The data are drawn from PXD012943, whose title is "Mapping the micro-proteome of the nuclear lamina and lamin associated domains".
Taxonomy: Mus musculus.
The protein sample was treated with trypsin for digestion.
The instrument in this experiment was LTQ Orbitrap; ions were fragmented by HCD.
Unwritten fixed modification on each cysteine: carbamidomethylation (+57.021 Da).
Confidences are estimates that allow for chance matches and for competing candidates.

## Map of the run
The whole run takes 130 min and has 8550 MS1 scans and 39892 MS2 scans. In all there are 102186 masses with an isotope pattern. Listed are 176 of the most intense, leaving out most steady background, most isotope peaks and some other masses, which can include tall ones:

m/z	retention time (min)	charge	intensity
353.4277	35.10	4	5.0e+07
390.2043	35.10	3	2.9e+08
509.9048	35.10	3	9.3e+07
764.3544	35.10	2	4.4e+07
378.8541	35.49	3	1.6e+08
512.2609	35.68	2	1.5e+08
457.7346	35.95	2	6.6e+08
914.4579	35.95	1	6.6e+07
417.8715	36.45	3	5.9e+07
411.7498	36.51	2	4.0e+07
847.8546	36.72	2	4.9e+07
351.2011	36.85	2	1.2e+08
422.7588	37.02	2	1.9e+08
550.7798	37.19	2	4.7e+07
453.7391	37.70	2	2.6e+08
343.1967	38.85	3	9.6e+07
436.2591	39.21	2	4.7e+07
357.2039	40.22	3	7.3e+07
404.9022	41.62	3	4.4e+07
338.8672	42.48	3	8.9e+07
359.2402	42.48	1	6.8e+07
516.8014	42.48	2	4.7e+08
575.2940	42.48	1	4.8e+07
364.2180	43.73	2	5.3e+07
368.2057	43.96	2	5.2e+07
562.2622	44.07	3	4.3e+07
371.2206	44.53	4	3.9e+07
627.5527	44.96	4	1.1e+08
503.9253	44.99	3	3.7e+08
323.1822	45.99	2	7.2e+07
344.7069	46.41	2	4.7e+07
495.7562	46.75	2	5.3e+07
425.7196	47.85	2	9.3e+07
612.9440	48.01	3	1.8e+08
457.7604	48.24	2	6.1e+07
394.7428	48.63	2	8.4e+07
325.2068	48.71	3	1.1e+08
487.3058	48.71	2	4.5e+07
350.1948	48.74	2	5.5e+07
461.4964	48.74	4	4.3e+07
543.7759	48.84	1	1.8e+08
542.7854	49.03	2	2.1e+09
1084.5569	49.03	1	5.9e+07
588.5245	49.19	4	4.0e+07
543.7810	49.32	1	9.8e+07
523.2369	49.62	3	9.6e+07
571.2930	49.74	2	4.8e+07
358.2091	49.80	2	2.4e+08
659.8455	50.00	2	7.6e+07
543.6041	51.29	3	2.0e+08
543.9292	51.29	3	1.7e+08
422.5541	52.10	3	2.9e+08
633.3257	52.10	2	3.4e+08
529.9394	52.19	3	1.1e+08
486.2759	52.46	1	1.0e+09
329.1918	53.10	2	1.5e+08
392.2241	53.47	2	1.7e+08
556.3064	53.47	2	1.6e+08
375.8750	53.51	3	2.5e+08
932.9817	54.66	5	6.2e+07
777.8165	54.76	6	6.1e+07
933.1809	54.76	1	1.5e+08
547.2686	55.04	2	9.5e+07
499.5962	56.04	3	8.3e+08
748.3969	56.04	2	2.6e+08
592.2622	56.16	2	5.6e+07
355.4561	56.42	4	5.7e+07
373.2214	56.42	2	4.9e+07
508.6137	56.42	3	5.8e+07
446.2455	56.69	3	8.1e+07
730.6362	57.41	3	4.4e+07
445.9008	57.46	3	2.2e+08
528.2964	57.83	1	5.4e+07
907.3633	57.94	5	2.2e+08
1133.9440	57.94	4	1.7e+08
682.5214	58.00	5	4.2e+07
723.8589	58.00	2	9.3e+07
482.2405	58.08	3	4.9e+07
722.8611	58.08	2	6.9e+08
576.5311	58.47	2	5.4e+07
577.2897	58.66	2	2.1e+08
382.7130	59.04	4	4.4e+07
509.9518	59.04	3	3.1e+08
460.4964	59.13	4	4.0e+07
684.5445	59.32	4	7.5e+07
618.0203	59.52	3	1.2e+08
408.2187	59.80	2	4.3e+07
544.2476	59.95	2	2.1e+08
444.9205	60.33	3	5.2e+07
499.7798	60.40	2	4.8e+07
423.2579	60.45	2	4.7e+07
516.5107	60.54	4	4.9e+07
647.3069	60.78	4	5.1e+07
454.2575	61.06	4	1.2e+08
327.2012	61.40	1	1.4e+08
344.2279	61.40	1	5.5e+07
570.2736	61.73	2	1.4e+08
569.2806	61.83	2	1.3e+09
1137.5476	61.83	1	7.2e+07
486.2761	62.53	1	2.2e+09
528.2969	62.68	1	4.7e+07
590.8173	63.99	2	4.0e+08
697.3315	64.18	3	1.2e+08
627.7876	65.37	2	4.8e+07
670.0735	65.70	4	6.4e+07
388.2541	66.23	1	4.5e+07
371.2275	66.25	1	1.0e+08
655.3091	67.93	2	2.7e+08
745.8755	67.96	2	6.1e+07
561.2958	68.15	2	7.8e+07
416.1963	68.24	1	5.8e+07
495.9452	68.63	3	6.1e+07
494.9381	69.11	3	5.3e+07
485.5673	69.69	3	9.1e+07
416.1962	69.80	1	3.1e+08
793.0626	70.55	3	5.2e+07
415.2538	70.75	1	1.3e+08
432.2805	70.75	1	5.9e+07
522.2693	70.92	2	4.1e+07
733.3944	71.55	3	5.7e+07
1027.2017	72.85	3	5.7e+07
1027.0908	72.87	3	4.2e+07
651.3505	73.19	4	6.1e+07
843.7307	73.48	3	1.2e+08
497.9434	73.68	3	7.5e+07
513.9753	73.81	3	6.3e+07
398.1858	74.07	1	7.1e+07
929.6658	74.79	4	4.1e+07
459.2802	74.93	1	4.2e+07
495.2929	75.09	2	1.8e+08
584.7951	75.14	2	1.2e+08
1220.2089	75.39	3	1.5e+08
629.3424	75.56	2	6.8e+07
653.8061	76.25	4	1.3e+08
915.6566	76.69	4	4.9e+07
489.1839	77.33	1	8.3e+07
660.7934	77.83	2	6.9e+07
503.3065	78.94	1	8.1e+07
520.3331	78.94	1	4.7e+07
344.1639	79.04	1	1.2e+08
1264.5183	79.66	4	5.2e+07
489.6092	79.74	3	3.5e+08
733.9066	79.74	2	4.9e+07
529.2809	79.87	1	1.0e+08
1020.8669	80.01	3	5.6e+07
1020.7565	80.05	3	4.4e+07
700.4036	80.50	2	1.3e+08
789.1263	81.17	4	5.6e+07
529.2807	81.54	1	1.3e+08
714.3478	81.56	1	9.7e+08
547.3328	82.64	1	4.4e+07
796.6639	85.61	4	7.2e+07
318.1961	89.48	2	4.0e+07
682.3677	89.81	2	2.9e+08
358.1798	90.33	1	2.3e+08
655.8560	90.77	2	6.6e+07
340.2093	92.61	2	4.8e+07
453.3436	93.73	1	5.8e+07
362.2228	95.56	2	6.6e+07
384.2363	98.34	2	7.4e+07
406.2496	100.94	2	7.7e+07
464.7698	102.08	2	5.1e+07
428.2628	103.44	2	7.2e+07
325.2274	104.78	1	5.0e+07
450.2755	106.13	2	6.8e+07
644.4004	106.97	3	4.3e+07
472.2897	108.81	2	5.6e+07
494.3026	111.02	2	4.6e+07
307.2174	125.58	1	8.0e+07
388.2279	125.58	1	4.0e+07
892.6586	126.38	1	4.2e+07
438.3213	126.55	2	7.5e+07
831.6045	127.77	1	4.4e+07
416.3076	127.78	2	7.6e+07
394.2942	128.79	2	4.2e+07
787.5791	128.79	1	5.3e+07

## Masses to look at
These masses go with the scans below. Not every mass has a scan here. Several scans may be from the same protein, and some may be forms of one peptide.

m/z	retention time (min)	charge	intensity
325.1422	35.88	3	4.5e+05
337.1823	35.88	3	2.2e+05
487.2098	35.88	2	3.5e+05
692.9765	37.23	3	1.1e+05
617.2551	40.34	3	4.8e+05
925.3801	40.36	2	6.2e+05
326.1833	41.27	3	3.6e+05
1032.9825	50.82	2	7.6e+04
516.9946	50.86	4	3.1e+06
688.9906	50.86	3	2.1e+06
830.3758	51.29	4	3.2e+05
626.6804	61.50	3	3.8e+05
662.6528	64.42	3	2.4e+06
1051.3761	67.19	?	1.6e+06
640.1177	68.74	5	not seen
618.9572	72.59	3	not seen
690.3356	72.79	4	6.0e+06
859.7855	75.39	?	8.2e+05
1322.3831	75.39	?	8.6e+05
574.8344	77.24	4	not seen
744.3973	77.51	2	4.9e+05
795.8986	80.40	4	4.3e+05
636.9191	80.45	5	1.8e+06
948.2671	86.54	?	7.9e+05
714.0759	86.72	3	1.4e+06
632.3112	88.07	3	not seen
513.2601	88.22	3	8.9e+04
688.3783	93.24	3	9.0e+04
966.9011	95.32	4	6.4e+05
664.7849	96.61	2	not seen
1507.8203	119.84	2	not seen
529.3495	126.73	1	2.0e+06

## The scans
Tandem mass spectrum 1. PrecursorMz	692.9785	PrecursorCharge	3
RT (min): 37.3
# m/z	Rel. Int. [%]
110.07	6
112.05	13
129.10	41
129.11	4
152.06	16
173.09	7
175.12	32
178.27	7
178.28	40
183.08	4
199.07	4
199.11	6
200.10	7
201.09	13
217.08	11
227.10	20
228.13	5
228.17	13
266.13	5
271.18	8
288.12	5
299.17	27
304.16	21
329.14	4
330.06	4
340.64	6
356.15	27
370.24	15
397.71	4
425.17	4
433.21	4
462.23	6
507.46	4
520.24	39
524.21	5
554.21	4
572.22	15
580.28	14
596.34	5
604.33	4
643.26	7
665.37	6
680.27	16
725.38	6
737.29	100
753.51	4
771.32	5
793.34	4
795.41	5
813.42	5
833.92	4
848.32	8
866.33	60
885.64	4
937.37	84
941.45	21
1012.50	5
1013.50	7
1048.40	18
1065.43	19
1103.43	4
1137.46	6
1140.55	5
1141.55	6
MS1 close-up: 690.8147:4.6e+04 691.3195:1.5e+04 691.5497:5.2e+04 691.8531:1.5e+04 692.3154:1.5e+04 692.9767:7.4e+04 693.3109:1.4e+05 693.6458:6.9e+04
Annotated peaks:
internal EA-CO: 173.09
y(1): 175.12
internal EA-H2O: 183.08
internal ES-H2O: 199.07
internal PE-CO: 199.11
internal AQ: 200.10
internal EA: 201.09
internal ES: 217.08
internal PE: 227.10
b(2): 228.17
internal KAA: 271.18
internal SEA: 288.12
y(2): 304.16
internal EAQ: 329.14
y(5)²⁺: 340.64
internal PEE: 356.15
b(4): 370.24
b(8)-H2O²⁺: 397.71
y(3): 433.21
b(9)-H2O²⁺: 462.23
y(4): 520.24
y(9)-H2O²⁺: 524.21
internal PEESE: 572.22
b(6): 596.34
internal PEESEA: 643.26
y(5): 680.27
b(7): 725.38
y(6): 737.29
y(7)-H2O: 848.32
y(7): 866.33
y(8): 937.37
b(9): 941.45
b(10): 1012.50
y(9)-NH3: 1048.40
y(9): 1065.43
b(11): 1140.55
b(11)+i: 1141.55
First choice: VKAAPEESEAQAEGCSEER
Reliability: 0.99

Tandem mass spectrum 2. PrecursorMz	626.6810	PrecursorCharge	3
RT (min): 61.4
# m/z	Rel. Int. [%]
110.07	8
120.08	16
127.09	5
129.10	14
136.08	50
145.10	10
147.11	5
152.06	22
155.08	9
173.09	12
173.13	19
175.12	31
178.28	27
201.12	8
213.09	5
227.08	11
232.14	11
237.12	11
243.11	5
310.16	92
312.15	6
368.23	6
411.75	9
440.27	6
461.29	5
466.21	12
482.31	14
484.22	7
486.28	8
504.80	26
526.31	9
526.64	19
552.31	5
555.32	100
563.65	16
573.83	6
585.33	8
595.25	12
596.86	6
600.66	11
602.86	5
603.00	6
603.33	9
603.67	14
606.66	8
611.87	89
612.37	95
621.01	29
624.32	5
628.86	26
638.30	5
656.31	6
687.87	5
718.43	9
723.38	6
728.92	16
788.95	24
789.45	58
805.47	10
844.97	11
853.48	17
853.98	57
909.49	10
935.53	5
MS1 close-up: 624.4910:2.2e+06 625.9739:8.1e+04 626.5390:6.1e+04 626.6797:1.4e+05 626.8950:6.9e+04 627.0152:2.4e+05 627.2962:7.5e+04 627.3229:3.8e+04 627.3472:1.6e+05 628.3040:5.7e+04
Annotated peaks:
a(2): 145.10
b(2)-H2O: 155.08
b(2): 173.09
y(1): 175.12
y(6)²⁺: 368.23
y(7)²⁺: 411.75
y(8)²⁺: 461.29
y(4): 482.31
y(9)²⁺: 504.80
y(12)³⁺: 526.31
y(10)²⁺: 555.32
y(11)-H2O²⁺: 602.86
y(14)³⁺: 603.00
y(11)²⁺: 611.87
y(11)²⁺+i: 612.37
prec-NH3³⁺: 621.01
b(4)-H2O: 638.30
b(4): 656.31
y(6)-NH3: 718.43
y(12)²⁺: 788.95
y(7)-NH3: 805.47
y(13)²⁺: 853.48
First choice: ATEK[Biotin]ITSVSPRPPIR
Reliability: 0.90

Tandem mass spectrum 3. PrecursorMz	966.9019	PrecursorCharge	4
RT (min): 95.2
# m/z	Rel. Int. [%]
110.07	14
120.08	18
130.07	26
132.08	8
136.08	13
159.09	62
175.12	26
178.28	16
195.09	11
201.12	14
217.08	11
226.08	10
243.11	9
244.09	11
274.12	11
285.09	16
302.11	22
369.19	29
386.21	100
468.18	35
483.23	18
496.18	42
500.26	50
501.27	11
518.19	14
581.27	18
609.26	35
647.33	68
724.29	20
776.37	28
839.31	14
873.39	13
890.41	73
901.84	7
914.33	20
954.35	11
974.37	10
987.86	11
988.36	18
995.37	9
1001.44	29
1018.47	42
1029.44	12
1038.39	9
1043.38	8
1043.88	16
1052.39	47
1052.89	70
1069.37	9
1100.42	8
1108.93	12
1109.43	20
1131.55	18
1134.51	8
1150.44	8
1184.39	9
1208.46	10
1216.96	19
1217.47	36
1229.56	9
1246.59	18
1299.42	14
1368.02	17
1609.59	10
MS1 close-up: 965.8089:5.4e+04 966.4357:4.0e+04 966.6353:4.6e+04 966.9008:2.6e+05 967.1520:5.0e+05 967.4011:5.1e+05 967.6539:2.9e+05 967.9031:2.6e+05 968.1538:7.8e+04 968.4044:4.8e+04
Annotated peaks:
imm H: 110.07
imm F: 120.08
imm W: 159.09
y(1): 175.12
internal GH: 195.09
internal TD: 217.08
internal EN-H2O: 226.08
internal QN: 243.11
internal EN: 244.09
internal DW-CO: 274.12
internal DW: 302.11
y(3)-NH3: 369.19
y(3): 386.21
a(5): 468.18
y(4)-NH3: 483.23
b(5): 496.18
y(4): 500.26
internal TDWD: 518.19
a(6): 581.27
b(6): 609.26
y(5): 647.33
b(7): 724.29
y(6): 776.37
b(8): 839.31
y(7): 890.41
b(16)²⁺: 914.33
b(9): 954.35
b(17)²⁺: 987.86
b(17)²⁺+i: 988.36
y(8)-NH3: 1001.44
y(8): 1018.47
b(18)-H2O²⁺: 1043.38
b(18)-NH3²⁺: 1043.88
b(18)²⁺: 1052.39
b(18)²⁺+i: 1052.89
b(10): 1069.37
b(19)-NH3²⁺: 1100.42
b(19)²⁺: 1108.93
b(19)²⁺+i: 1109.43
y(9): 1131.55
b(20)-H2O²⁺: 1150.44
b(11): 1184.39
b(21)-NH3²⁺: 1208.46
b(21)²⁺: 1216.96
b(21)²⁺+i: 1217.47
y(10)-NH3: 1229.56
y(10): 1246.59
b(12): 1299.42
First choice: DGEGHLDDDDDDERENFEITDWDLQNEFNPNR
Reliability: 0.99

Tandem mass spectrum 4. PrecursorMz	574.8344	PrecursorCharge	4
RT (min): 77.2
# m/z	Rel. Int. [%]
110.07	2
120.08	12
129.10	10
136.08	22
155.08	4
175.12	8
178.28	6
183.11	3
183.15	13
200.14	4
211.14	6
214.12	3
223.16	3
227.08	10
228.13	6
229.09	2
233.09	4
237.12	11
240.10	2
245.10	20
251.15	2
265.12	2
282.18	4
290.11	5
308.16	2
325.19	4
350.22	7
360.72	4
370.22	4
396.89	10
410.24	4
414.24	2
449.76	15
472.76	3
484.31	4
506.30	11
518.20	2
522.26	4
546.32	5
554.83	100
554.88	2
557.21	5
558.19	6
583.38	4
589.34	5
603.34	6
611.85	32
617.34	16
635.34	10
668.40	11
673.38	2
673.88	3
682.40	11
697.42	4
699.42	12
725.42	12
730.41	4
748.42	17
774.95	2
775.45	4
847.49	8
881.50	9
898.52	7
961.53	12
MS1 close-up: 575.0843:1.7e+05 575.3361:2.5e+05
Annotated peaks:
imm Y: 136.08
y(1): 175.12
internal PI-CO: 183.15
internal NL-CO: 200.14
internal PI: 211.14
internal VN: 214.12
internal NL: 228.13
a(2): 237.12
b(2): 265.12
internal PIA: 282.18
internal LNP: 325.19
y(6)²⁺: 350.22
y(10)³⁺: 370.22
internal PIAQ: 410.24
y(7)²⁺: 414.24
y(8)²⁺: 449.76
b(8)-NH3²⁺: 472.76
internal KELL: 484.31
y(9)²⁺: 506.30
b(4): 522.26
y(10)-NH3²⁺: 546.32
y(10)²⁺: 554.83
y(11)-NH3²⁺: 603.34
y(11)²⁺: 611.85
b(5): 635.34
y(12)²⁺: 668.40
y(6)-NH3: 682.40
y(6): 699.42
y(13)²⁺: 725.42
b(6)-H2O: 730.41
b(6): 748.42
y(14)²⁺: 774.95
b(7): 847.49
y(8)-NH3: 881.50
y(8): 898.52
b(8): 961.53
First choice: TYKELLVNLNPIAQPLASRR
Reliability: 0.99

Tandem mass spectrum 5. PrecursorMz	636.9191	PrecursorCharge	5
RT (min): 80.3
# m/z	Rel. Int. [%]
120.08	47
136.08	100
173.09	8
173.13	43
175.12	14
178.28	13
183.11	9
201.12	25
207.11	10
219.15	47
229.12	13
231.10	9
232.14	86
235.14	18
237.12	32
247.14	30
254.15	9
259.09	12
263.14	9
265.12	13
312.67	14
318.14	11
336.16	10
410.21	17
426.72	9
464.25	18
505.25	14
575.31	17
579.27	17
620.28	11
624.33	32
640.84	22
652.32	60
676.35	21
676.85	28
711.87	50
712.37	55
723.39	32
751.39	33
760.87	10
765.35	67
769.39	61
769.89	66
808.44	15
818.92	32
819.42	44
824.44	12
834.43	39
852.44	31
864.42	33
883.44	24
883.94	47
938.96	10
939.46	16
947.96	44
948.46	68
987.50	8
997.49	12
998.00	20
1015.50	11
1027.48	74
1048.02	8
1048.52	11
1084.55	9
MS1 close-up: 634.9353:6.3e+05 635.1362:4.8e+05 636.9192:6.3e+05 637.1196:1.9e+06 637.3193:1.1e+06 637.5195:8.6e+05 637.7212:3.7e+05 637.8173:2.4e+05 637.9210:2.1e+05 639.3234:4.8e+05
Annotated peaks:
imm F: 120.08
imm Y: 136.08
internal AT: 173.09
internal VT-CO: 173.13
y(1): 175.12
internal VT-H2O: 183.11
internal VT: 201.12
internal FV-CO: 219.15
internal VE: 229.12
internal EE-CO: 231.10
y(2): 232.14
internal TY-CO: 237.12
internal FV: 247.14
internal EE: 259.09
internal TY: 265.12
internal TYA-H2O: 318.14
internal TYA: 336.16
b(8)²⁺: 426.72
b(5): 505.25
y(10)²⁺: 575.31
a(6): 624.33
y(11)²⁺: 640.84
b(6): 652.32
y(12)²⁺: 676.35
y(12)²⁺+i: 676.85
y(13)²⁺: 711.87
y(13)²⁺+i: 712.37
a(7): 723.39
b(7): 751.39
y(14)-NH3²⁺: 760.87
y(14)²⁺: 769.39
y(14)²⁺+i: 769.89
y(7): 808.44
y(15)²⁺: 818.92
y(15)²⁺+i: 819.42
a(8): 824.44
b(8)-H2O: 834.43
b(8): 852.44
y(16)²⁺: 883.44
y(16)²⁺+i: 883.94
y(17)-H2O²⁺: 938.96
y(17)-NH3²⁺: 939.46
y(17)²⁺: 947.96
y(17)²⁺+i: 948.46
a(9): 987.50
y(18)²⁺: 997.49
y(18)²⁺+i: 998.00
b(9): 1015.50
y(19)²⁺: 1048.02
y(19)²⁺+i: 1048.52
First choice: SRGFGFVTYATVEEVDAAMNARPHKVDGR
Reliability: 0.99

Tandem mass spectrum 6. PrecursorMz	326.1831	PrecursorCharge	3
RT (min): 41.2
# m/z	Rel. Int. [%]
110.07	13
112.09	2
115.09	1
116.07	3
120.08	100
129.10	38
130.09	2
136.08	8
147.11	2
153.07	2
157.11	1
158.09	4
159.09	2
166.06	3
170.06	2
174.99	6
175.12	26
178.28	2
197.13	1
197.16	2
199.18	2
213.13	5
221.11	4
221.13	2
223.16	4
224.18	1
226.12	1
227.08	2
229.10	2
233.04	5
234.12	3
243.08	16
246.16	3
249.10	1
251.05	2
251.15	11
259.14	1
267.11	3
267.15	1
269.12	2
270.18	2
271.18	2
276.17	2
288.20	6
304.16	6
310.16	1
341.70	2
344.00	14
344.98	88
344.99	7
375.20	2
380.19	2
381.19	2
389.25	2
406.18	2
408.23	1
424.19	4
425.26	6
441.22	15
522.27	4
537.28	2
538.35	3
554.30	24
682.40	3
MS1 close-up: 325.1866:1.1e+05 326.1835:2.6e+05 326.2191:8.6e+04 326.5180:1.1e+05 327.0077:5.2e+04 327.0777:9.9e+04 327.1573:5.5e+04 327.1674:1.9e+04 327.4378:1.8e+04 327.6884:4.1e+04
Annotated peaks:
imm H: 110.07
imm R-NH3: 112.09
imm F: 120.08
y(1)-H2O: 157.11
y(1)-NH3: 158.09
y(1): 175.12
y(3)²⁺: 221.11
internal LH-CO: 223.16
internal HE-H2O: 249.10
internal LH: 251.15
internal HE: 267.11
a(2): 267.15
internal FK: 276.17
y(2): 304.16
y(5)²⁺: 341.70
internal LHE: 380.19
internal FKL: 389.25
y(3)-NH3: 424.19
y(3): 441.22
y(4)-NH3: 537.28
y(4): 554.30
y(5): 682.40
First choice: FFKLHER
Reliability: 0.99

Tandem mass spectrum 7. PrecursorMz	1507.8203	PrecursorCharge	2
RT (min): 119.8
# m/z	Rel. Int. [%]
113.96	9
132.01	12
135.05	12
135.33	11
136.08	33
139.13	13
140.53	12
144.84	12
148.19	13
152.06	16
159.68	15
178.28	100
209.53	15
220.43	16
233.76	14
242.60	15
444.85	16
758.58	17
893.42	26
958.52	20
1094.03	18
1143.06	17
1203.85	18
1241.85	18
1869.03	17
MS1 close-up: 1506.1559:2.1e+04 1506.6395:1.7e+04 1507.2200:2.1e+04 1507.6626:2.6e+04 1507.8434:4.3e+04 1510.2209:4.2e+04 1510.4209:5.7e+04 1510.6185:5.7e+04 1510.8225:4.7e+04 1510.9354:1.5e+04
Annotated peaks: -
First choice: no confident match

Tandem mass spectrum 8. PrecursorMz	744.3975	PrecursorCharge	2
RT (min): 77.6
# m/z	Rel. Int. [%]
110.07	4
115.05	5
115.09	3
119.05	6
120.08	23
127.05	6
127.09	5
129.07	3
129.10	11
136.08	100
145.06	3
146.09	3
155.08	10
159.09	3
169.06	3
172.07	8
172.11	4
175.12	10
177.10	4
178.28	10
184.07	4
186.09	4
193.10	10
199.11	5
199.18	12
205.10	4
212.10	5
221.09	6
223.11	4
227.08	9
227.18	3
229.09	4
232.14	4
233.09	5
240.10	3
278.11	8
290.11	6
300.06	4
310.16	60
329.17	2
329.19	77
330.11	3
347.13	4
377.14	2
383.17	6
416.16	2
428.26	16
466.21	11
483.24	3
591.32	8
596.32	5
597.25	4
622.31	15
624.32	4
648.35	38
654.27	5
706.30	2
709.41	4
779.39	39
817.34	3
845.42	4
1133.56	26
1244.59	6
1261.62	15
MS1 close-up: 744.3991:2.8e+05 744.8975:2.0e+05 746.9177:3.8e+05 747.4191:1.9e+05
Annotated peaks:
internal PG-CO: 127.09
imm Y: 136.08
internal PG: 155.08
y(1): 175.12
internal GY-CO: 193.10
a(2): 199.18
internal GY: 221.09
b(2): 227.18
y(2): 232.14
y(3): 329.19
y(4): 428.26
internal QK[Biotin]: 483.24
y(5): 591.32
internal LQK[Biotin]: 596.32
y(6): 648.35
internal K[Biotin]MGY: 706.30
b(4): 709.41
y(7): 779.39
y(8): 1133.56
y(9)-NH3: 1244.59
y(9): 1261.62
First choice: LLQK[Biotin]MGYVPGR
Reliability: 0.90

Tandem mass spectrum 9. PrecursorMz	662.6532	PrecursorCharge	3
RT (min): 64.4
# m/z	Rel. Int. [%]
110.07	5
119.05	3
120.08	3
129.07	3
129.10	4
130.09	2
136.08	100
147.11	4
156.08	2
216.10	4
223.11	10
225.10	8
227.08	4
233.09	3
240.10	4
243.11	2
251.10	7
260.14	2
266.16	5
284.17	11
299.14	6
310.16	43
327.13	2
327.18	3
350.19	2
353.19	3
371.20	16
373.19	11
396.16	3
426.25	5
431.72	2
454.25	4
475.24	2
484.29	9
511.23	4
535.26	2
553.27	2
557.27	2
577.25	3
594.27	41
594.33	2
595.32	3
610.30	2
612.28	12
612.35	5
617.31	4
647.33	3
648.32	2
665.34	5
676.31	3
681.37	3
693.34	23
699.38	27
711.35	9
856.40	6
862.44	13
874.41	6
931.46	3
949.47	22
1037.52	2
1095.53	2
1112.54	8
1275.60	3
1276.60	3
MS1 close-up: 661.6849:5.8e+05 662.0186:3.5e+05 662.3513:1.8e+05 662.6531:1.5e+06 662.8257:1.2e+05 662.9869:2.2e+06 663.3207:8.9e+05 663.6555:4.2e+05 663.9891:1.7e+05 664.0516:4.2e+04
Annotated peaks:
imm H: 110.07
y(1)-H2O: 129.10
y(1)-NH3: 130.09
imm Y: 136.08
y(1): 147.11
internal SQ: 216.10
internal YS-CO: 223.11
internal SH: 225.10
internal YS-H2O: 233.09
b(2)-H2O: 240.10
internal YS: 251.10
y(2)-H2O: 266.16
y(2): 284.17
internal YY-CO: 299.14
internal YY: 327.13
y(6)²⁺: 350.19
y(3)-H2O: 353.19
y(3): 371.20
internal K[Biotin]V-CO: 426.25
y(7)²⁺: 431.72
internal K[Biotin]V: 454.25
y(8)²⁺: 475.24
y(4): 484.29
b(3)-H2O: 594.27
y(5)-H2O: 594.33
y(5)-NH3: 595.32
b(3): 612.28
y(5): 612.35
internal K[Biotin]VY: 617.31
y(6)-H2O: 681.37
b(4)-H2O: 693.34
y(6): 699.38
b(4): 711.35
b(5)-H2O: 856.40
y(7): 862.44
b(5): 874.41
y(8)-H2O: 931.46
y(8): 949.47
y(9): 1112.54
y(10): 1275.60
y(10)+i: 1276.60
First choice: EQK[Biotin]VYYSYSQISHK
Reliability: 0.90

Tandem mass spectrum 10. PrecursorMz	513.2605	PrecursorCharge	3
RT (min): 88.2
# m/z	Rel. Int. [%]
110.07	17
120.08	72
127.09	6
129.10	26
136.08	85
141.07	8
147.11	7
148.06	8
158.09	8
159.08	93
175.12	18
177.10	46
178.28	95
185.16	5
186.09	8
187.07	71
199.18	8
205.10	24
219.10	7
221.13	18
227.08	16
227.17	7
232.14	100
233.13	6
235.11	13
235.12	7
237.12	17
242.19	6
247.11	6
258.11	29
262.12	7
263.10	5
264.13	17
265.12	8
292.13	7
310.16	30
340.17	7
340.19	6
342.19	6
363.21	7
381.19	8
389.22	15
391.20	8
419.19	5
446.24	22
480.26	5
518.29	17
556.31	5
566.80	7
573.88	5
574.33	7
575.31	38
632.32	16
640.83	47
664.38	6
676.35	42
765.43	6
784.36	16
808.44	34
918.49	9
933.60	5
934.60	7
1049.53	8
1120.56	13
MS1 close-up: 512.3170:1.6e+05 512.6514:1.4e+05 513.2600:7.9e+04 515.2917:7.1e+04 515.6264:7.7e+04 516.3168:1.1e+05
Compared with scan 5, this peptide measures about 1642.80 Da lighter. Recurring here: scan 5's y(1), y(2), y(7), y(10)²⁺, y(11)²⁺ and y(12)²⁺.
Annotated peaks:
imm H: 110.07
y(1)-NH3: 158.09
a(2): 159.08
y(1): 175.12
internal NA: 186.09
b(2): 187.07
y(2): 232.14
internal PH: 235.12
b(3): 258.11
internal NAR: 342.19
internal PHK: 363.21
y(4): 446.24
internal HKVD: 480.26
y(9)²⁺: 518.29
y(10)-NH3²⁺: 566.80
y(5): 574.33
y(10)²⁺: 575.31
y(11)-NH3²⁺: 632.32
y(11)²⁺: 640.83
y(12)²⁺: 676.35
y(7): 808.44
First choice: DAAMNARPHKVDGR
Reliability: 0.99

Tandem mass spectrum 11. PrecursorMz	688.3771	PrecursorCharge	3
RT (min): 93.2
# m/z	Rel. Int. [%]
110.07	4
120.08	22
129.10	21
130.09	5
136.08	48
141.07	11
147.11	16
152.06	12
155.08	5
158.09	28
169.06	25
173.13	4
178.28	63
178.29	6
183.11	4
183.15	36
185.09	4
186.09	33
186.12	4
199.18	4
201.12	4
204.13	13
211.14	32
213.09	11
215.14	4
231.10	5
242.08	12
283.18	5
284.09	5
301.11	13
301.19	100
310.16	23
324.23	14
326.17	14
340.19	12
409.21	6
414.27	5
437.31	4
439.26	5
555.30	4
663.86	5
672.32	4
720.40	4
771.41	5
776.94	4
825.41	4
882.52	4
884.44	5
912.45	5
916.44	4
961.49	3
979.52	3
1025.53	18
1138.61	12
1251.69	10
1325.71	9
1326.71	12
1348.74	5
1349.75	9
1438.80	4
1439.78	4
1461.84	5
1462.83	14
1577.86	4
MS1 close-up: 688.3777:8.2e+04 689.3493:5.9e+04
Annotated peaks:
imm H: 110.07
y(1)-H2O: 129.10
y(1)-NH3: 130.09
imm Y: 136.08
y(1): 147.11
a(2): 158.09
b(2)-NH3: 169.06
b(2): 186.09
y(2)-H2O: 186.12
y(2): 204.13
y(3)-H2O: 283.18
b(3)-NH3: 284.09
b(3): 301.11
y(3): 301.19
internal PIL: 324.23
internal DPI: 326.17
y(4): 414.27
internal PILI: 437.31
internal DPIL: 439.26
internal SLK[Biotin]: 555.30
b(7)-NH3: 720.40
y(7): 771.41
y(10): 1325.71
y(10)+i: 1326.71
First choice: NADPILISLK[Biotin]HGYIPGK as its M+1 isotope
Reliability: 0.90

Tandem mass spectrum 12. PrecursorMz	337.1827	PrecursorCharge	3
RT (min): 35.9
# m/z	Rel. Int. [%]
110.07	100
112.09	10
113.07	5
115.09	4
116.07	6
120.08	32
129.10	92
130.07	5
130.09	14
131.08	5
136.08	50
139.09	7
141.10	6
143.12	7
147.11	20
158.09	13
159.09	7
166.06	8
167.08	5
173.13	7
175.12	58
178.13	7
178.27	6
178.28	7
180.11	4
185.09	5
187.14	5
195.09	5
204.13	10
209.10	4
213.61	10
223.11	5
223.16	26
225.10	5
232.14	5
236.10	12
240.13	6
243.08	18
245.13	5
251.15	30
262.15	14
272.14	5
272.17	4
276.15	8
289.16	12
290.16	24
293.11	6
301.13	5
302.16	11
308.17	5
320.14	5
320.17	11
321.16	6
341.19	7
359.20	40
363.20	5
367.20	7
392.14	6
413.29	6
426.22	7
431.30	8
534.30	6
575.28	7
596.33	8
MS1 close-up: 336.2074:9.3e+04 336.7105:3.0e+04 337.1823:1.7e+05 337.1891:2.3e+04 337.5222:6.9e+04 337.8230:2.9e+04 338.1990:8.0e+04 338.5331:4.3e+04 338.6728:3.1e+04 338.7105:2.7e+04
Annotated peaks:
imm H: 110.07
imm R-NH3: 112.09
imm Y: 136.08
y(1)-NH3: 158.09
y(1): 175.12
y(3)²⁺: 213.61
y(2)-NH3: 272.14
y(2): 289.16
b(2): 301.13
internal HLG: 308.17
y(3): 426.22
y(5): 596.33
First choice: YHLGLHNR
Reliability: 0.95

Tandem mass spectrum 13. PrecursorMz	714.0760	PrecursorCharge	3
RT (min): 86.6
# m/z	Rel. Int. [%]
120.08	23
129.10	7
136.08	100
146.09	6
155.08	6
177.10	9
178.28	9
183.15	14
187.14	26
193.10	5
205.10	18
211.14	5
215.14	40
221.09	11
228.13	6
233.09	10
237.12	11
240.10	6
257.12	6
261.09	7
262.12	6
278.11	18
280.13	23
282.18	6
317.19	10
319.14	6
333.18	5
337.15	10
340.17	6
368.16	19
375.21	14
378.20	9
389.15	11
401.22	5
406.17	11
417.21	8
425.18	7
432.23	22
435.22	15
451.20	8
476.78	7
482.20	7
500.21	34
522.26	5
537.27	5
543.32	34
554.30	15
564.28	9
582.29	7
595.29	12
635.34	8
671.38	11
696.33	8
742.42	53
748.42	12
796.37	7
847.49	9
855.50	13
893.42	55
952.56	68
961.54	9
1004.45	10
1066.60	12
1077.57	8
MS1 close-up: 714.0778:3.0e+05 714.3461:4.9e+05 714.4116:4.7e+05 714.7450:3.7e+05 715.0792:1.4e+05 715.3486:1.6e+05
Relative to scan 4, the neutral mass is about 156.10 Da lighter. Recurring here: that scan's b(4), b(5), b(6), b(7) and b(8). Shifted by that mass, divided by the ion's charge: that scan's y(6) to 543.32 (y(5) here), y(8) to 742.42 (y(7) here), y(10)²⁺ to 476.78 (y(9)²⁺ here).
Annotated peaks:
imm Y: 136.08
a(2): 237.12
internal PIA: 282.18
b(3)-H2O: 375.21
y(9)²⁺: 476.78
b(4): 522.26
y(5): 543.32
b(5): 635.34
y(6): 671.38
y(7): 742.42
b(6): 748.42
b(7): 847.49
y(8): 855.50
y(9): 952.56
b(8): 961.54
y(10): 1066.60
First choice: TYKELLVNLNPIAQPLASR
Reliability: 0.99

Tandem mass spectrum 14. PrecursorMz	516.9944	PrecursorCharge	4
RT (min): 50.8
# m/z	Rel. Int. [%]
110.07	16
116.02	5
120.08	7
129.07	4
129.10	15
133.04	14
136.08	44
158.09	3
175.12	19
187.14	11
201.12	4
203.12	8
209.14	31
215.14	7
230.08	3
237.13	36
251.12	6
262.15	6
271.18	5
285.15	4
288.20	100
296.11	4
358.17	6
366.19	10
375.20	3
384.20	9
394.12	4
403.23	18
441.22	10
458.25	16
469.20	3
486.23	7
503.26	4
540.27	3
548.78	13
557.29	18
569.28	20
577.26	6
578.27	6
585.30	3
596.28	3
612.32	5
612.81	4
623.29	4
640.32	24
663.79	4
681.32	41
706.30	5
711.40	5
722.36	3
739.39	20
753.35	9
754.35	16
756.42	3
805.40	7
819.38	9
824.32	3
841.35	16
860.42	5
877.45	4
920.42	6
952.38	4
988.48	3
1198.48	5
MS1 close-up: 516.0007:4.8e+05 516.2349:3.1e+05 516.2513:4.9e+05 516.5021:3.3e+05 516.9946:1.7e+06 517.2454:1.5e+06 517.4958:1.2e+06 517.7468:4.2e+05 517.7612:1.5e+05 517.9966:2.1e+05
Annotated peaks:
imm H: 110.07
imm F: 120.08
imm C(cam): 133.04
imm Y: 136.08
y(1)-NH3: 158.09
y(1): 175.12
a(2): 209.14
internal ND: 230.08
b(2): 237.13
y(4)-NH3²⁺: 251.12
y(2)-NH3: 271.18
b(5)²⁺: 285.15
y(2): 288.20
internal KND: 358.17
b(10)³⁺: 366.19
b(3): 384.20
internal YDD: 394.12
y(3): 403.23
b(4): 441.22
internal KNDQ: 486.23
b(10)-NH3²⁺: 540.27
b(10)²⁺: 548.78
b(5): 569.28
a(6): 612.32
b(11)²⁺: 612.81
b(6)-NH3: 623.29
b(6): 640.32
y(10)²⁺: 663.79
y(5): 681.32
a(7): 711.40
b(7)-NH3: 722.36
b(7): 739.39
y(6)-NH3: 824.32
y(6): 841.35
y(7)-NH3: 952.38
y(9): 1198.48
First choice: HVFGQAVKNDQCYDDIR
Reliability: 0.99

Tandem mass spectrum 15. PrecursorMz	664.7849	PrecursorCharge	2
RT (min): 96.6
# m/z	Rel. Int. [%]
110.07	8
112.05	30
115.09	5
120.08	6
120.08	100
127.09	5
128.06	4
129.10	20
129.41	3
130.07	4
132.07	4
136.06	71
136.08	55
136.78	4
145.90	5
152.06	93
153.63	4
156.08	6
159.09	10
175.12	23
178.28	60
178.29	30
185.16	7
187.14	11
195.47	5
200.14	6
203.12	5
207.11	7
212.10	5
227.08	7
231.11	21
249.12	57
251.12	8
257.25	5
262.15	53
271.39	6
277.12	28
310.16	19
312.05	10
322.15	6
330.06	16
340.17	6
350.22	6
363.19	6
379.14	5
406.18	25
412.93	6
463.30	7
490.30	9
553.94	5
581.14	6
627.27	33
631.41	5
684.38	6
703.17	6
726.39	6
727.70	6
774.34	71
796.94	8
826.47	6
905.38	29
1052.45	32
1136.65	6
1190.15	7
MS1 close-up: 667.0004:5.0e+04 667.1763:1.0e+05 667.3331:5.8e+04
Annotated peaks:
imm F: 120.08
imm Y: 136.08
y(1): 175.12
a(2): 249.12
y(2): 262.15
b(2): 277.12
b(3)-H2O: 406.18
y(5): 627.27
y(6): 774.34
y(7): 905.38
y(8): 1052.45
First choice: EFFMFSYDSR
Reliability: 0.99

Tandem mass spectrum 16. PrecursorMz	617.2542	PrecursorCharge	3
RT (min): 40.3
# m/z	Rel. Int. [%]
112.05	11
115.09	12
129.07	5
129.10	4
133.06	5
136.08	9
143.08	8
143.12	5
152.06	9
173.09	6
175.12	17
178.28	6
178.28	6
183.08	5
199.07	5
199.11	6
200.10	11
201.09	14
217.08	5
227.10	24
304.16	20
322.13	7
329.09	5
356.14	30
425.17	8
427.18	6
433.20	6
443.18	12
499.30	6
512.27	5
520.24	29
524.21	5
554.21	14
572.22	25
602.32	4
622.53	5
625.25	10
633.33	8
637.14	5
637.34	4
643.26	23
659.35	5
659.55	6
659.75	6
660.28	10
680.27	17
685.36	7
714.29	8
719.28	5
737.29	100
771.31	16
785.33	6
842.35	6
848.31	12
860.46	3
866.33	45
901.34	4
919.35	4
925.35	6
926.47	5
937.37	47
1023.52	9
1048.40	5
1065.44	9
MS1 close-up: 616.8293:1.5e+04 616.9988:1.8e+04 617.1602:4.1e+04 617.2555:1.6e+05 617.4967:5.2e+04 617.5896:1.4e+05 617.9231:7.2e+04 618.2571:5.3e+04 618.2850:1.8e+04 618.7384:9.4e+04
Compared with scan 1, this peptide measures about 227.17 Da lighter. Shared peaks include that scan's y(1), y(2), y(3), y(4), y(5), y(6), y(7) and y(8). Moved by the same mass: that scan's b(9) to 714.29 (b(7) here), b(10) to 785.33 (b(8) here).
Annotated peaks:
a(2): 115.09
b(2): 143.08
internal EA-CO: 173.09
y(1): 175.12
internal EA-H2O: 183.08
internal ES-H2O: 199.07
internal PE-CO: 199.11
internal AQ: 200.10
internal EA: 201.09
internal ES: 217.08
internal PE: 227.10
y(2): 304.16
internal PEE: 356.14
internal APEE: 427.18
y(3): 433.20
internal PEES: 443.18
y(4): 520.24
y(9)-H2O²⁺: 524.21
internal PEESE: 572.22
internal PEESEA: 643.26
y(5): 680.27
b(7): 714.29
y(6)-H2O: 719.28
y(6): 737.29
b(8): 785.33
y(7)-H2O: 848.31
y(7): 866.33
y(8)-H2O: 919.35
y(8): 937.37
y(9)-NH3: 1048.40
First choice: AAPEESEAQAEGCSEER
Reliability: 0.99

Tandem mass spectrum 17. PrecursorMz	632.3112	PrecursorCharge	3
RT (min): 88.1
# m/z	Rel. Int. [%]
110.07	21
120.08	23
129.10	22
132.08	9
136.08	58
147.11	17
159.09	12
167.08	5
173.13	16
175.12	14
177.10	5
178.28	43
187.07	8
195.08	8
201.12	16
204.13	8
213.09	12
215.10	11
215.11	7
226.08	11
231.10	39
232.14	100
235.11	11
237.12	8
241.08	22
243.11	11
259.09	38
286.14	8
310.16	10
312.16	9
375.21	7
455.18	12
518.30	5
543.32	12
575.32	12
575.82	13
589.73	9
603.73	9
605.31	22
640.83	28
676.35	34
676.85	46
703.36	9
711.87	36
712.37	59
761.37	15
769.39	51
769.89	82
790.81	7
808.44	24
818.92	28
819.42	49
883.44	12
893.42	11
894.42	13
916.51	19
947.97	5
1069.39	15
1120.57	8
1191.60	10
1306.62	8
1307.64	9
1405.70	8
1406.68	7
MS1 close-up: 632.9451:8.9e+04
Against scan 10, the neutral mass is about 357.15 Da heavier. Recurring here: scan 10's y(1), y(2), y(7), y(9)²⁺, y(10)²⁺, y(11)²⁺ and y(12)²⁺.
Annotated peaks:
imm H: 110.07
y(1): 175.12
y(2)-NH3: 215.11
a(2): 231.10
y(2): 232.14
b(2)-H2O: 241.08
b(2): 259.09
internal VDA: 286.14
b(4)-H2O: 455.18
y(9)²⁺: 518.30
y(10)²⁺: 575.32
y(10)²⁺+i: 575.82
y(11)²⁺: 640.83
y(12)²⁺: 676.35
y(12)²⁺+i: 676.85
y(13)-NH3²⁺: 703.36
y(13)²⁺: 711.87
y(13)²⁺+i: 712.37
y(14)²⁺: 769.39
y(14)²⁺+i: 769.89
y(7): 808.44
y(15)²⁺: 818.92
y(15)²⁺+i: 819.42
y(16)²⁺: 883.44
prec²⁺: 947.97
y(13)-NH3: 1405.70
First choice: EEVDAAMNARPHKVDGR
Reliability: 0.99

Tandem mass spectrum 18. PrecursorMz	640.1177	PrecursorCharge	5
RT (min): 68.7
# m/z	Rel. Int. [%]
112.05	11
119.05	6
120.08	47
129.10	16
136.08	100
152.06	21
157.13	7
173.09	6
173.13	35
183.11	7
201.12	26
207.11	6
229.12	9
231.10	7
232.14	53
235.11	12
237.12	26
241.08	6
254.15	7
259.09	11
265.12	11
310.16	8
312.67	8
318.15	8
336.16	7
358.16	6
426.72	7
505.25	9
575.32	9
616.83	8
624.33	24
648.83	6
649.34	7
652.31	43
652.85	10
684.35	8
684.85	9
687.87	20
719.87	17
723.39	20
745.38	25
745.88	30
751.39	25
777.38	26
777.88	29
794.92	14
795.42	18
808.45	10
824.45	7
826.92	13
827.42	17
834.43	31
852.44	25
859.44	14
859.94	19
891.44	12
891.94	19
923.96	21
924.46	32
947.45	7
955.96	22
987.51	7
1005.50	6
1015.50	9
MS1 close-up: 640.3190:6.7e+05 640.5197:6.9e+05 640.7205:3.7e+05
Relative to scan 5, this peptide measures about 15.99 Da heavier. The peaks in common include that scan's b(5), b(6), b(7), b(8), b(8)²⁺, b(9), y(2) and y(10)²⁺. Shifted by that mass, divided by the ion's charge: scan 5's y(11)²⁺ to 648.83, y(12)²⁺ to 684.35, y(13)²⁺ to 719.87, y(14)²⁺ to 777.38, y(15)²⁺ to 826.92.
Annotated peaks:
imm F: 120.08
imm Y: 136.08
internal AT: 173.09
internal VT-CO: 173.13
internal VT-H2O: 183.11
internal VT: 201.12
internal YA-CO: 207.11
internal VE: 229.12
internal EE-CO: 231.10
y(2): 232.14
internal YA: 235.11
internal TY-CO: 237.12
internal EE-H2O: 241.08
internal EE: 259.09
internal TY: 265.12
internal TYA-H2O: 318.15
internal TYA: 336.16
internal VEE: 358.16
b(8)²⁺: 426.72
b(5): 505.25
y(10)²⁺: 575.32
y(11)-CH4SO²⁺: 616.83
a(6): 624.33
y(11)²⁺: 648.83
y(11)²⁺+i: 649.34
b(6): 652.31
y(12)²⁺: 684.35
y(12)²⁺+i: 684.85
y(13)-CH4SO²⁺: 687.87
y(13)²⁺: 719.87
a(7): 723.39
y(14)-CH4SO²⁺: 745.38
y(14)-CH4SO²⁺+i: 745.88
b(7): 751.39
y(14)²⁺: 777.38
y(14)²⁺+i: 777.88
y(15)-CH4SO²⁺: 794.92
y(15)-CH4SO²⁺+i: 795.42
a(8): 824.45
y(15)²⁺: 826.92
y(15)²⁺+i: 827.42
b(8)-H2O: 834.43
b(8): 852.44
y(16)-CH4SO²⁺: 859.44
y(16)-CH4SO²⁺+i: 859.94
y(16)²⁺: 891.44
y(16)²⁺+i: 891.94
y(17)-CH4SO²⁺: 923.96
y(17)-CH4SO²⁺+i: 924.46
y(17)-NH3²⁺: 947.45
y(17)²⁺: 955.96
a(9): 987.51
y(18)²⁺: 1005.50
b(9): 1015.50
First choice: SRGFGFVTYATVEEVDAAM[Oxidation]NARPHKVDGR
Reliability: 0.99

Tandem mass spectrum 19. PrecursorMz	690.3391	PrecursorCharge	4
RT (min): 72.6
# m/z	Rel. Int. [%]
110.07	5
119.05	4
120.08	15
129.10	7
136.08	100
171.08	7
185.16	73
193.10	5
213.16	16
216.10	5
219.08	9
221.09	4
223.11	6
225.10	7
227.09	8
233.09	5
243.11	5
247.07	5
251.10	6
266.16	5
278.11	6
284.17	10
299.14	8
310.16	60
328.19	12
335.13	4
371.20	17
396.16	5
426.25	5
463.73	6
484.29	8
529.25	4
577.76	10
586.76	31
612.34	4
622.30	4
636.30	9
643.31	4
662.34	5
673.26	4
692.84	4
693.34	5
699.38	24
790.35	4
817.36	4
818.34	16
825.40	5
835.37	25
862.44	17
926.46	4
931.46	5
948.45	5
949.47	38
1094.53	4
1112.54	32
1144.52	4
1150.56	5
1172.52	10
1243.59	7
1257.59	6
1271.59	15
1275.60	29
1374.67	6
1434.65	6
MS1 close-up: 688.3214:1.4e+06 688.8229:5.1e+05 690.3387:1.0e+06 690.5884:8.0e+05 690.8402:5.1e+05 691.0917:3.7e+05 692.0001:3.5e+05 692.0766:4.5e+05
Compared with scan 9, the neutral mass is about 772.39 Da heavier. Shared peaks include that scan's y(3), y(4), y(5), y(6), y(7), y(8), y(9) and y(10).
Annotated peaks:
imm H: 110.07
y(1)-H2O: 129.10
imm Y: 136.08
a(2): 185.16
b(2): 213.16
internal SQ: 216.10
internal DM-CO: 219.08
internal YS-CO: 223.11
internal SH: 225.10
internal YS-H2O: 233.09
internal DM: 247.07
internal YS: 251.10
y(2)-H2O: 266.16
y(2): 284.17
b(3): 328.19
y(3): 371.20
y(4): 484.29
y(5): 612.34
b(10)²⁺: 692.84
b(10)²⁺+i: 693.34
y(6): 699.38
y(7): 862.44
y(8)-H2O: 931.46
y(8): 949.47
y(9)-H2O: 1094.53
y(9): 1112.54
y(17)²⁺: 1150.56
y(10)-H2O: 1257.59
y(10): 1275.60
y(11): 1374.67
First choice: VIDMTGREQK[Biotin]VYYSYSQISHK
Reliability: 0.90

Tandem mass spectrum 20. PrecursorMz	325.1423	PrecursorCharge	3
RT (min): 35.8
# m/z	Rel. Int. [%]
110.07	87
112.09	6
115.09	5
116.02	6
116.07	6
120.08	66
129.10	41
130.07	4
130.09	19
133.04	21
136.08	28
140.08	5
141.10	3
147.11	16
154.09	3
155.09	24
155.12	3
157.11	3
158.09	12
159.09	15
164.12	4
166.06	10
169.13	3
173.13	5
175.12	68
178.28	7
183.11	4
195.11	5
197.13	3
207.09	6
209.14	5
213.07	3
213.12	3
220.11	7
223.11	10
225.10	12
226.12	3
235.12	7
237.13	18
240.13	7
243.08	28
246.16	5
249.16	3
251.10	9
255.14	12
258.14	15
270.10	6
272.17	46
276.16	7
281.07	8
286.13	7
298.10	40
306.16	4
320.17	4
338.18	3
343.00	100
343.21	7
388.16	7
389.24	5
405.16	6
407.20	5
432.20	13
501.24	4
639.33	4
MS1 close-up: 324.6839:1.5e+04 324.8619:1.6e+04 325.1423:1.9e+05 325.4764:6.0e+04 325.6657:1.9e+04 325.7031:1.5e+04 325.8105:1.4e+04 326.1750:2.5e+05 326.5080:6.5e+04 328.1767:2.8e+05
Annotated peaks:
imm H: 110.07
imm R-NH3: 112.09
imm F: 120.08
imm C(cam): 133.04
y(1)-H2O: 157.11
y(1)-NH3: 158.09
y(1): 175.12
y(2)-NH3: 255.14
a(2): 270.10
y(2): 272.17
b(2): 298.10
internal CPF: 405.16
y(3): 432.20
First choice: HCPFCPR
Reliability: 0.95

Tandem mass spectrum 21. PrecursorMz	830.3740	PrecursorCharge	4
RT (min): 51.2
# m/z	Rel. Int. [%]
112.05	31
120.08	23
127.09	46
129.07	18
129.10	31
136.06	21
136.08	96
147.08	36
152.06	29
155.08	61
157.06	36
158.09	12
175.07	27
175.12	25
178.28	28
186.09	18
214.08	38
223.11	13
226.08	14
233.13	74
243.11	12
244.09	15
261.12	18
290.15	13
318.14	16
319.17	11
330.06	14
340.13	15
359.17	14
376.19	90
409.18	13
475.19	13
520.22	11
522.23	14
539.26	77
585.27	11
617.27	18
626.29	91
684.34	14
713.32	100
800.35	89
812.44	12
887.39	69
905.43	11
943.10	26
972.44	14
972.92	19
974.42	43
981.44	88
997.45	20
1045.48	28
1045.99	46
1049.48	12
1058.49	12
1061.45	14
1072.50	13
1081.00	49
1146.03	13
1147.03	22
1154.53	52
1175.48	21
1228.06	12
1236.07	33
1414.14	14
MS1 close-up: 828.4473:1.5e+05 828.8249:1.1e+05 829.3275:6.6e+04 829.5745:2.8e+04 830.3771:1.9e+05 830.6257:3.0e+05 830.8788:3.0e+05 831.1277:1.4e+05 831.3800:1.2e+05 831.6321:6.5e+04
Annotated peaks:
imm F: 120.08
internal GP-CO: 127.09
imm Y: 136.08
a(2): 147.08
internal GP: 155.08
b(2)-H2O: 157.06
y(1)-NH3: 158.09
b(2): 175.07
y(1): 175.12
internal GQ: 186.09
b(3)-H2O: 214.08
internal PY-CO: 233.13
internal NQ: 243.11
internal PY: 261.12
internal GPY: 318.14
y(3): 319.17
y(4)-NH3: 359.17
y(4): 376.19
y(5)-NH3: 522.23
y(5): 539.26
y(6): 626.29
y(7): 713.32
y(8): 800.35
y(9): 887.39
y(29)³⁺: 943.10
y(20)-NH3²⁺: 972.92
y(10): 974.42
y(20)²⁺: 981.44
y(30)³⁺: 997.45
y(21)²⁺: 1045.48
y(21)²⁺+i: 1045.99
y(11): 1061.45
b(21)²⁺: 1072.50
y(22)²⁺: 1081.00
y(23)-NH3²⁺: 1146.03
y(23)²⁺: 1154.53
y(13): 1175.48
y(24)²⁺: 1236.07
y(29)²⁺: 1414.14
First choice: SSGPYGGGGQYFAKPR[Methyl]NQGGYGGSSSSSSYGSGR
Reliability: 0.80

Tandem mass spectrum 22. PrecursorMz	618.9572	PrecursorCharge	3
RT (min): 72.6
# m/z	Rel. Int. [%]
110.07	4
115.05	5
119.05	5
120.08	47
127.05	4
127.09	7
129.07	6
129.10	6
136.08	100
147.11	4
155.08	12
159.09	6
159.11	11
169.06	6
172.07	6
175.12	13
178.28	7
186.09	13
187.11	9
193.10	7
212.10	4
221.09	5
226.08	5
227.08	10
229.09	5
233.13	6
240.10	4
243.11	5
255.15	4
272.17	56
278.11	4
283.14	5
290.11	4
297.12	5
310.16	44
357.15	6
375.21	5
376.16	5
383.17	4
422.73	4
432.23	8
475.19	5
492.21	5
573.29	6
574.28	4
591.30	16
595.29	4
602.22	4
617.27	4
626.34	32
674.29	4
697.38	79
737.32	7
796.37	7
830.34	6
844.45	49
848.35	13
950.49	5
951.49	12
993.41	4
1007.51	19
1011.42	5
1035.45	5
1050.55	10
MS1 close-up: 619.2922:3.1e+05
Annotated peaks:
internal GG: 115.05
imm F: 120.08
internal GP-CO: 127.09
imm Y: 136.08
internal GP: 155.08
internal GGG: 172.07
y(1): 175.12
internal GQ: 186.09
internal YG-CO: 193.10
internal YG: 221.09
internal GGGG: 229.09
internal GGQ: 243.11
y(2)-NH3: 255.15
y(2): 272.17
internal YGG: 278.11
y(5)²⁺: 422.73
b(5): 492.21
internal FAK[Biotin]: 573.29
y(3): 626.34
y(4): 697.38
b(10)-H2O: 830.34
y(5): 844.45
b(10): 848.35
b(11)-H2O: 993.41
y(6): 1007.51
b(11): 1011.42
First choice: SSGPYGGGGQYFAK[Biotin]PR
Reliability: 0.40

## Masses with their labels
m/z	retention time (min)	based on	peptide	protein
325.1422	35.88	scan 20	HCPFCPR	Trps1
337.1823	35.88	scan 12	YHLGLHNR	Trps1
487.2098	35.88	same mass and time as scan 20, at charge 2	HCPFCPR	Trps1
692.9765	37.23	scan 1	VKAAPEESEAQAEGCSEER	Nhp2
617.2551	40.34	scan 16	AAPEESEAQAEGCSEER	Nhp2
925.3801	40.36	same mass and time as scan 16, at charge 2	AAPEESEAQAEGCSEER	Nhp2
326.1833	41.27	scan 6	FFKLHER	Coro1c
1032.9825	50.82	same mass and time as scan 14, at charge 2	HVFGQAVKNDQCYDDIR	Coro1c
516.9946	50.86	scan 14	HVFGQAVKNDQCYDDIR	Coro1c
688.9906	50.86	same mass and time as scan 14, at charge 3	HVFGQAVKNDQCYDDIR	Coro1c
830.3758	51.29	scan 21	SSGPYGGGGQYFAKPR[Methyl]NQGGYGGSSSSSSYGSGR (uncertain)	Hnrnpa1, if the peptide is right
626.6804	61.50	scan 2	ATEK[Biotin]ITSVSPRPPIR	Prr14
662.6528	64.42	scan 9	EQK[Biotin]VYYSYSQISHK	Tfip11
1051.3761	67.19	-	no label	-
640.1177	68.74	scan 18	SRGFGFVTYATVEEVDAAM[Oxidation]NARPHKVDGR	Hnrnpa1
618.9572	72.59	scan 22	SSGPYGGGGQYFAK[Biotin]PR (only a guess)	Hnrnpa1, if the peptide is right
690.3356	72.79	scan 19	VIDMTGREQK[Biotin]VYYSYSQISHK	Tfip11
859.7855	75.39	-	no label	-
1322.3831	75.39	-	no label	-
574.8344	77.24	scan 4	TYKELLVNLNPIAQPLASRR	Nhp2
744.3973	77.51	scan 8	LLQK[Biotin]MGYVPGR	Tfip11
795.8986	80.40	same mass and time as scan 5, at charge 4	SRGFGFVTYATVEEVDAAMNARPHKVDGR	Hnrnpa1
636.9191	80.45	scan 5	SRGFGFVTYATVEEVDAAMNARPHKVDGR	Hnrnpa1
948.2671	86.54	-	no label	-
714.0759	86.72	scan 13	TYKELLVNLNPIAQPLASR	Nhp2
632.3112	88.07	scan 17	EEVDAAMNARPHKVDGR	Hnrnpa1
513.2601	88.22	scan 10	DAAMNARPHKVDGR	Hnrnpa1
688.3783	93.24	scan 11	NADPILISLK[Biotin]HGYIPGK as its M+1 isotope	Coro1c
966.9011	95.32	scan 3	DGEGHLDDDDDDERENFEITDWDLQNEFNPNR	Tfip11
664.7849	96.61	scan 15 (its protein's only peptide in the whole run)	EFFMFSYDSR	Tasor (rests on one peptide)
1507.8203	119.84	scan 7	no label	-
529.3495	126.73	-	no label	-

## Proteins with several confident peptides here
- Scans 1, 4, 13 and 16: 4 peptides of H/ACA ribonucleoprotein complex subunit 2 (Nhp2, Q9CRB2). These scans cover residues 4-42 of its 153 residues.
- Scans 3, 8, 9 and 19: 4 peptides of Tuftelin-interacting protein 11 (Tfip11, Q9ERA6). These scans cover residues 9-40, 157-167 and 269-289 of its 838 residues.
- Scans 5, 10, 17 and 18: 3 peptides of Heterogeneous nuclear ribonucleoprotein A1 (Hnrnpa1, P49312). These scans cover residues 54-82 of its 320 residues. Scans 21 and 22 may belong here too.
- Scans 6, 11 and 14: 3 peptides of Coronin-1C (Coro1c, Q9WUM4). These scans cover residues 12-28, 335-341 and 382-398 of its 474 residues.
- Scans 12 and 20: 2 peptides of Zinc finger transcription factor Trps1 (Trps1, Q925H1). These scans cover residues 246-253 and 563-569 of its 1281 residues.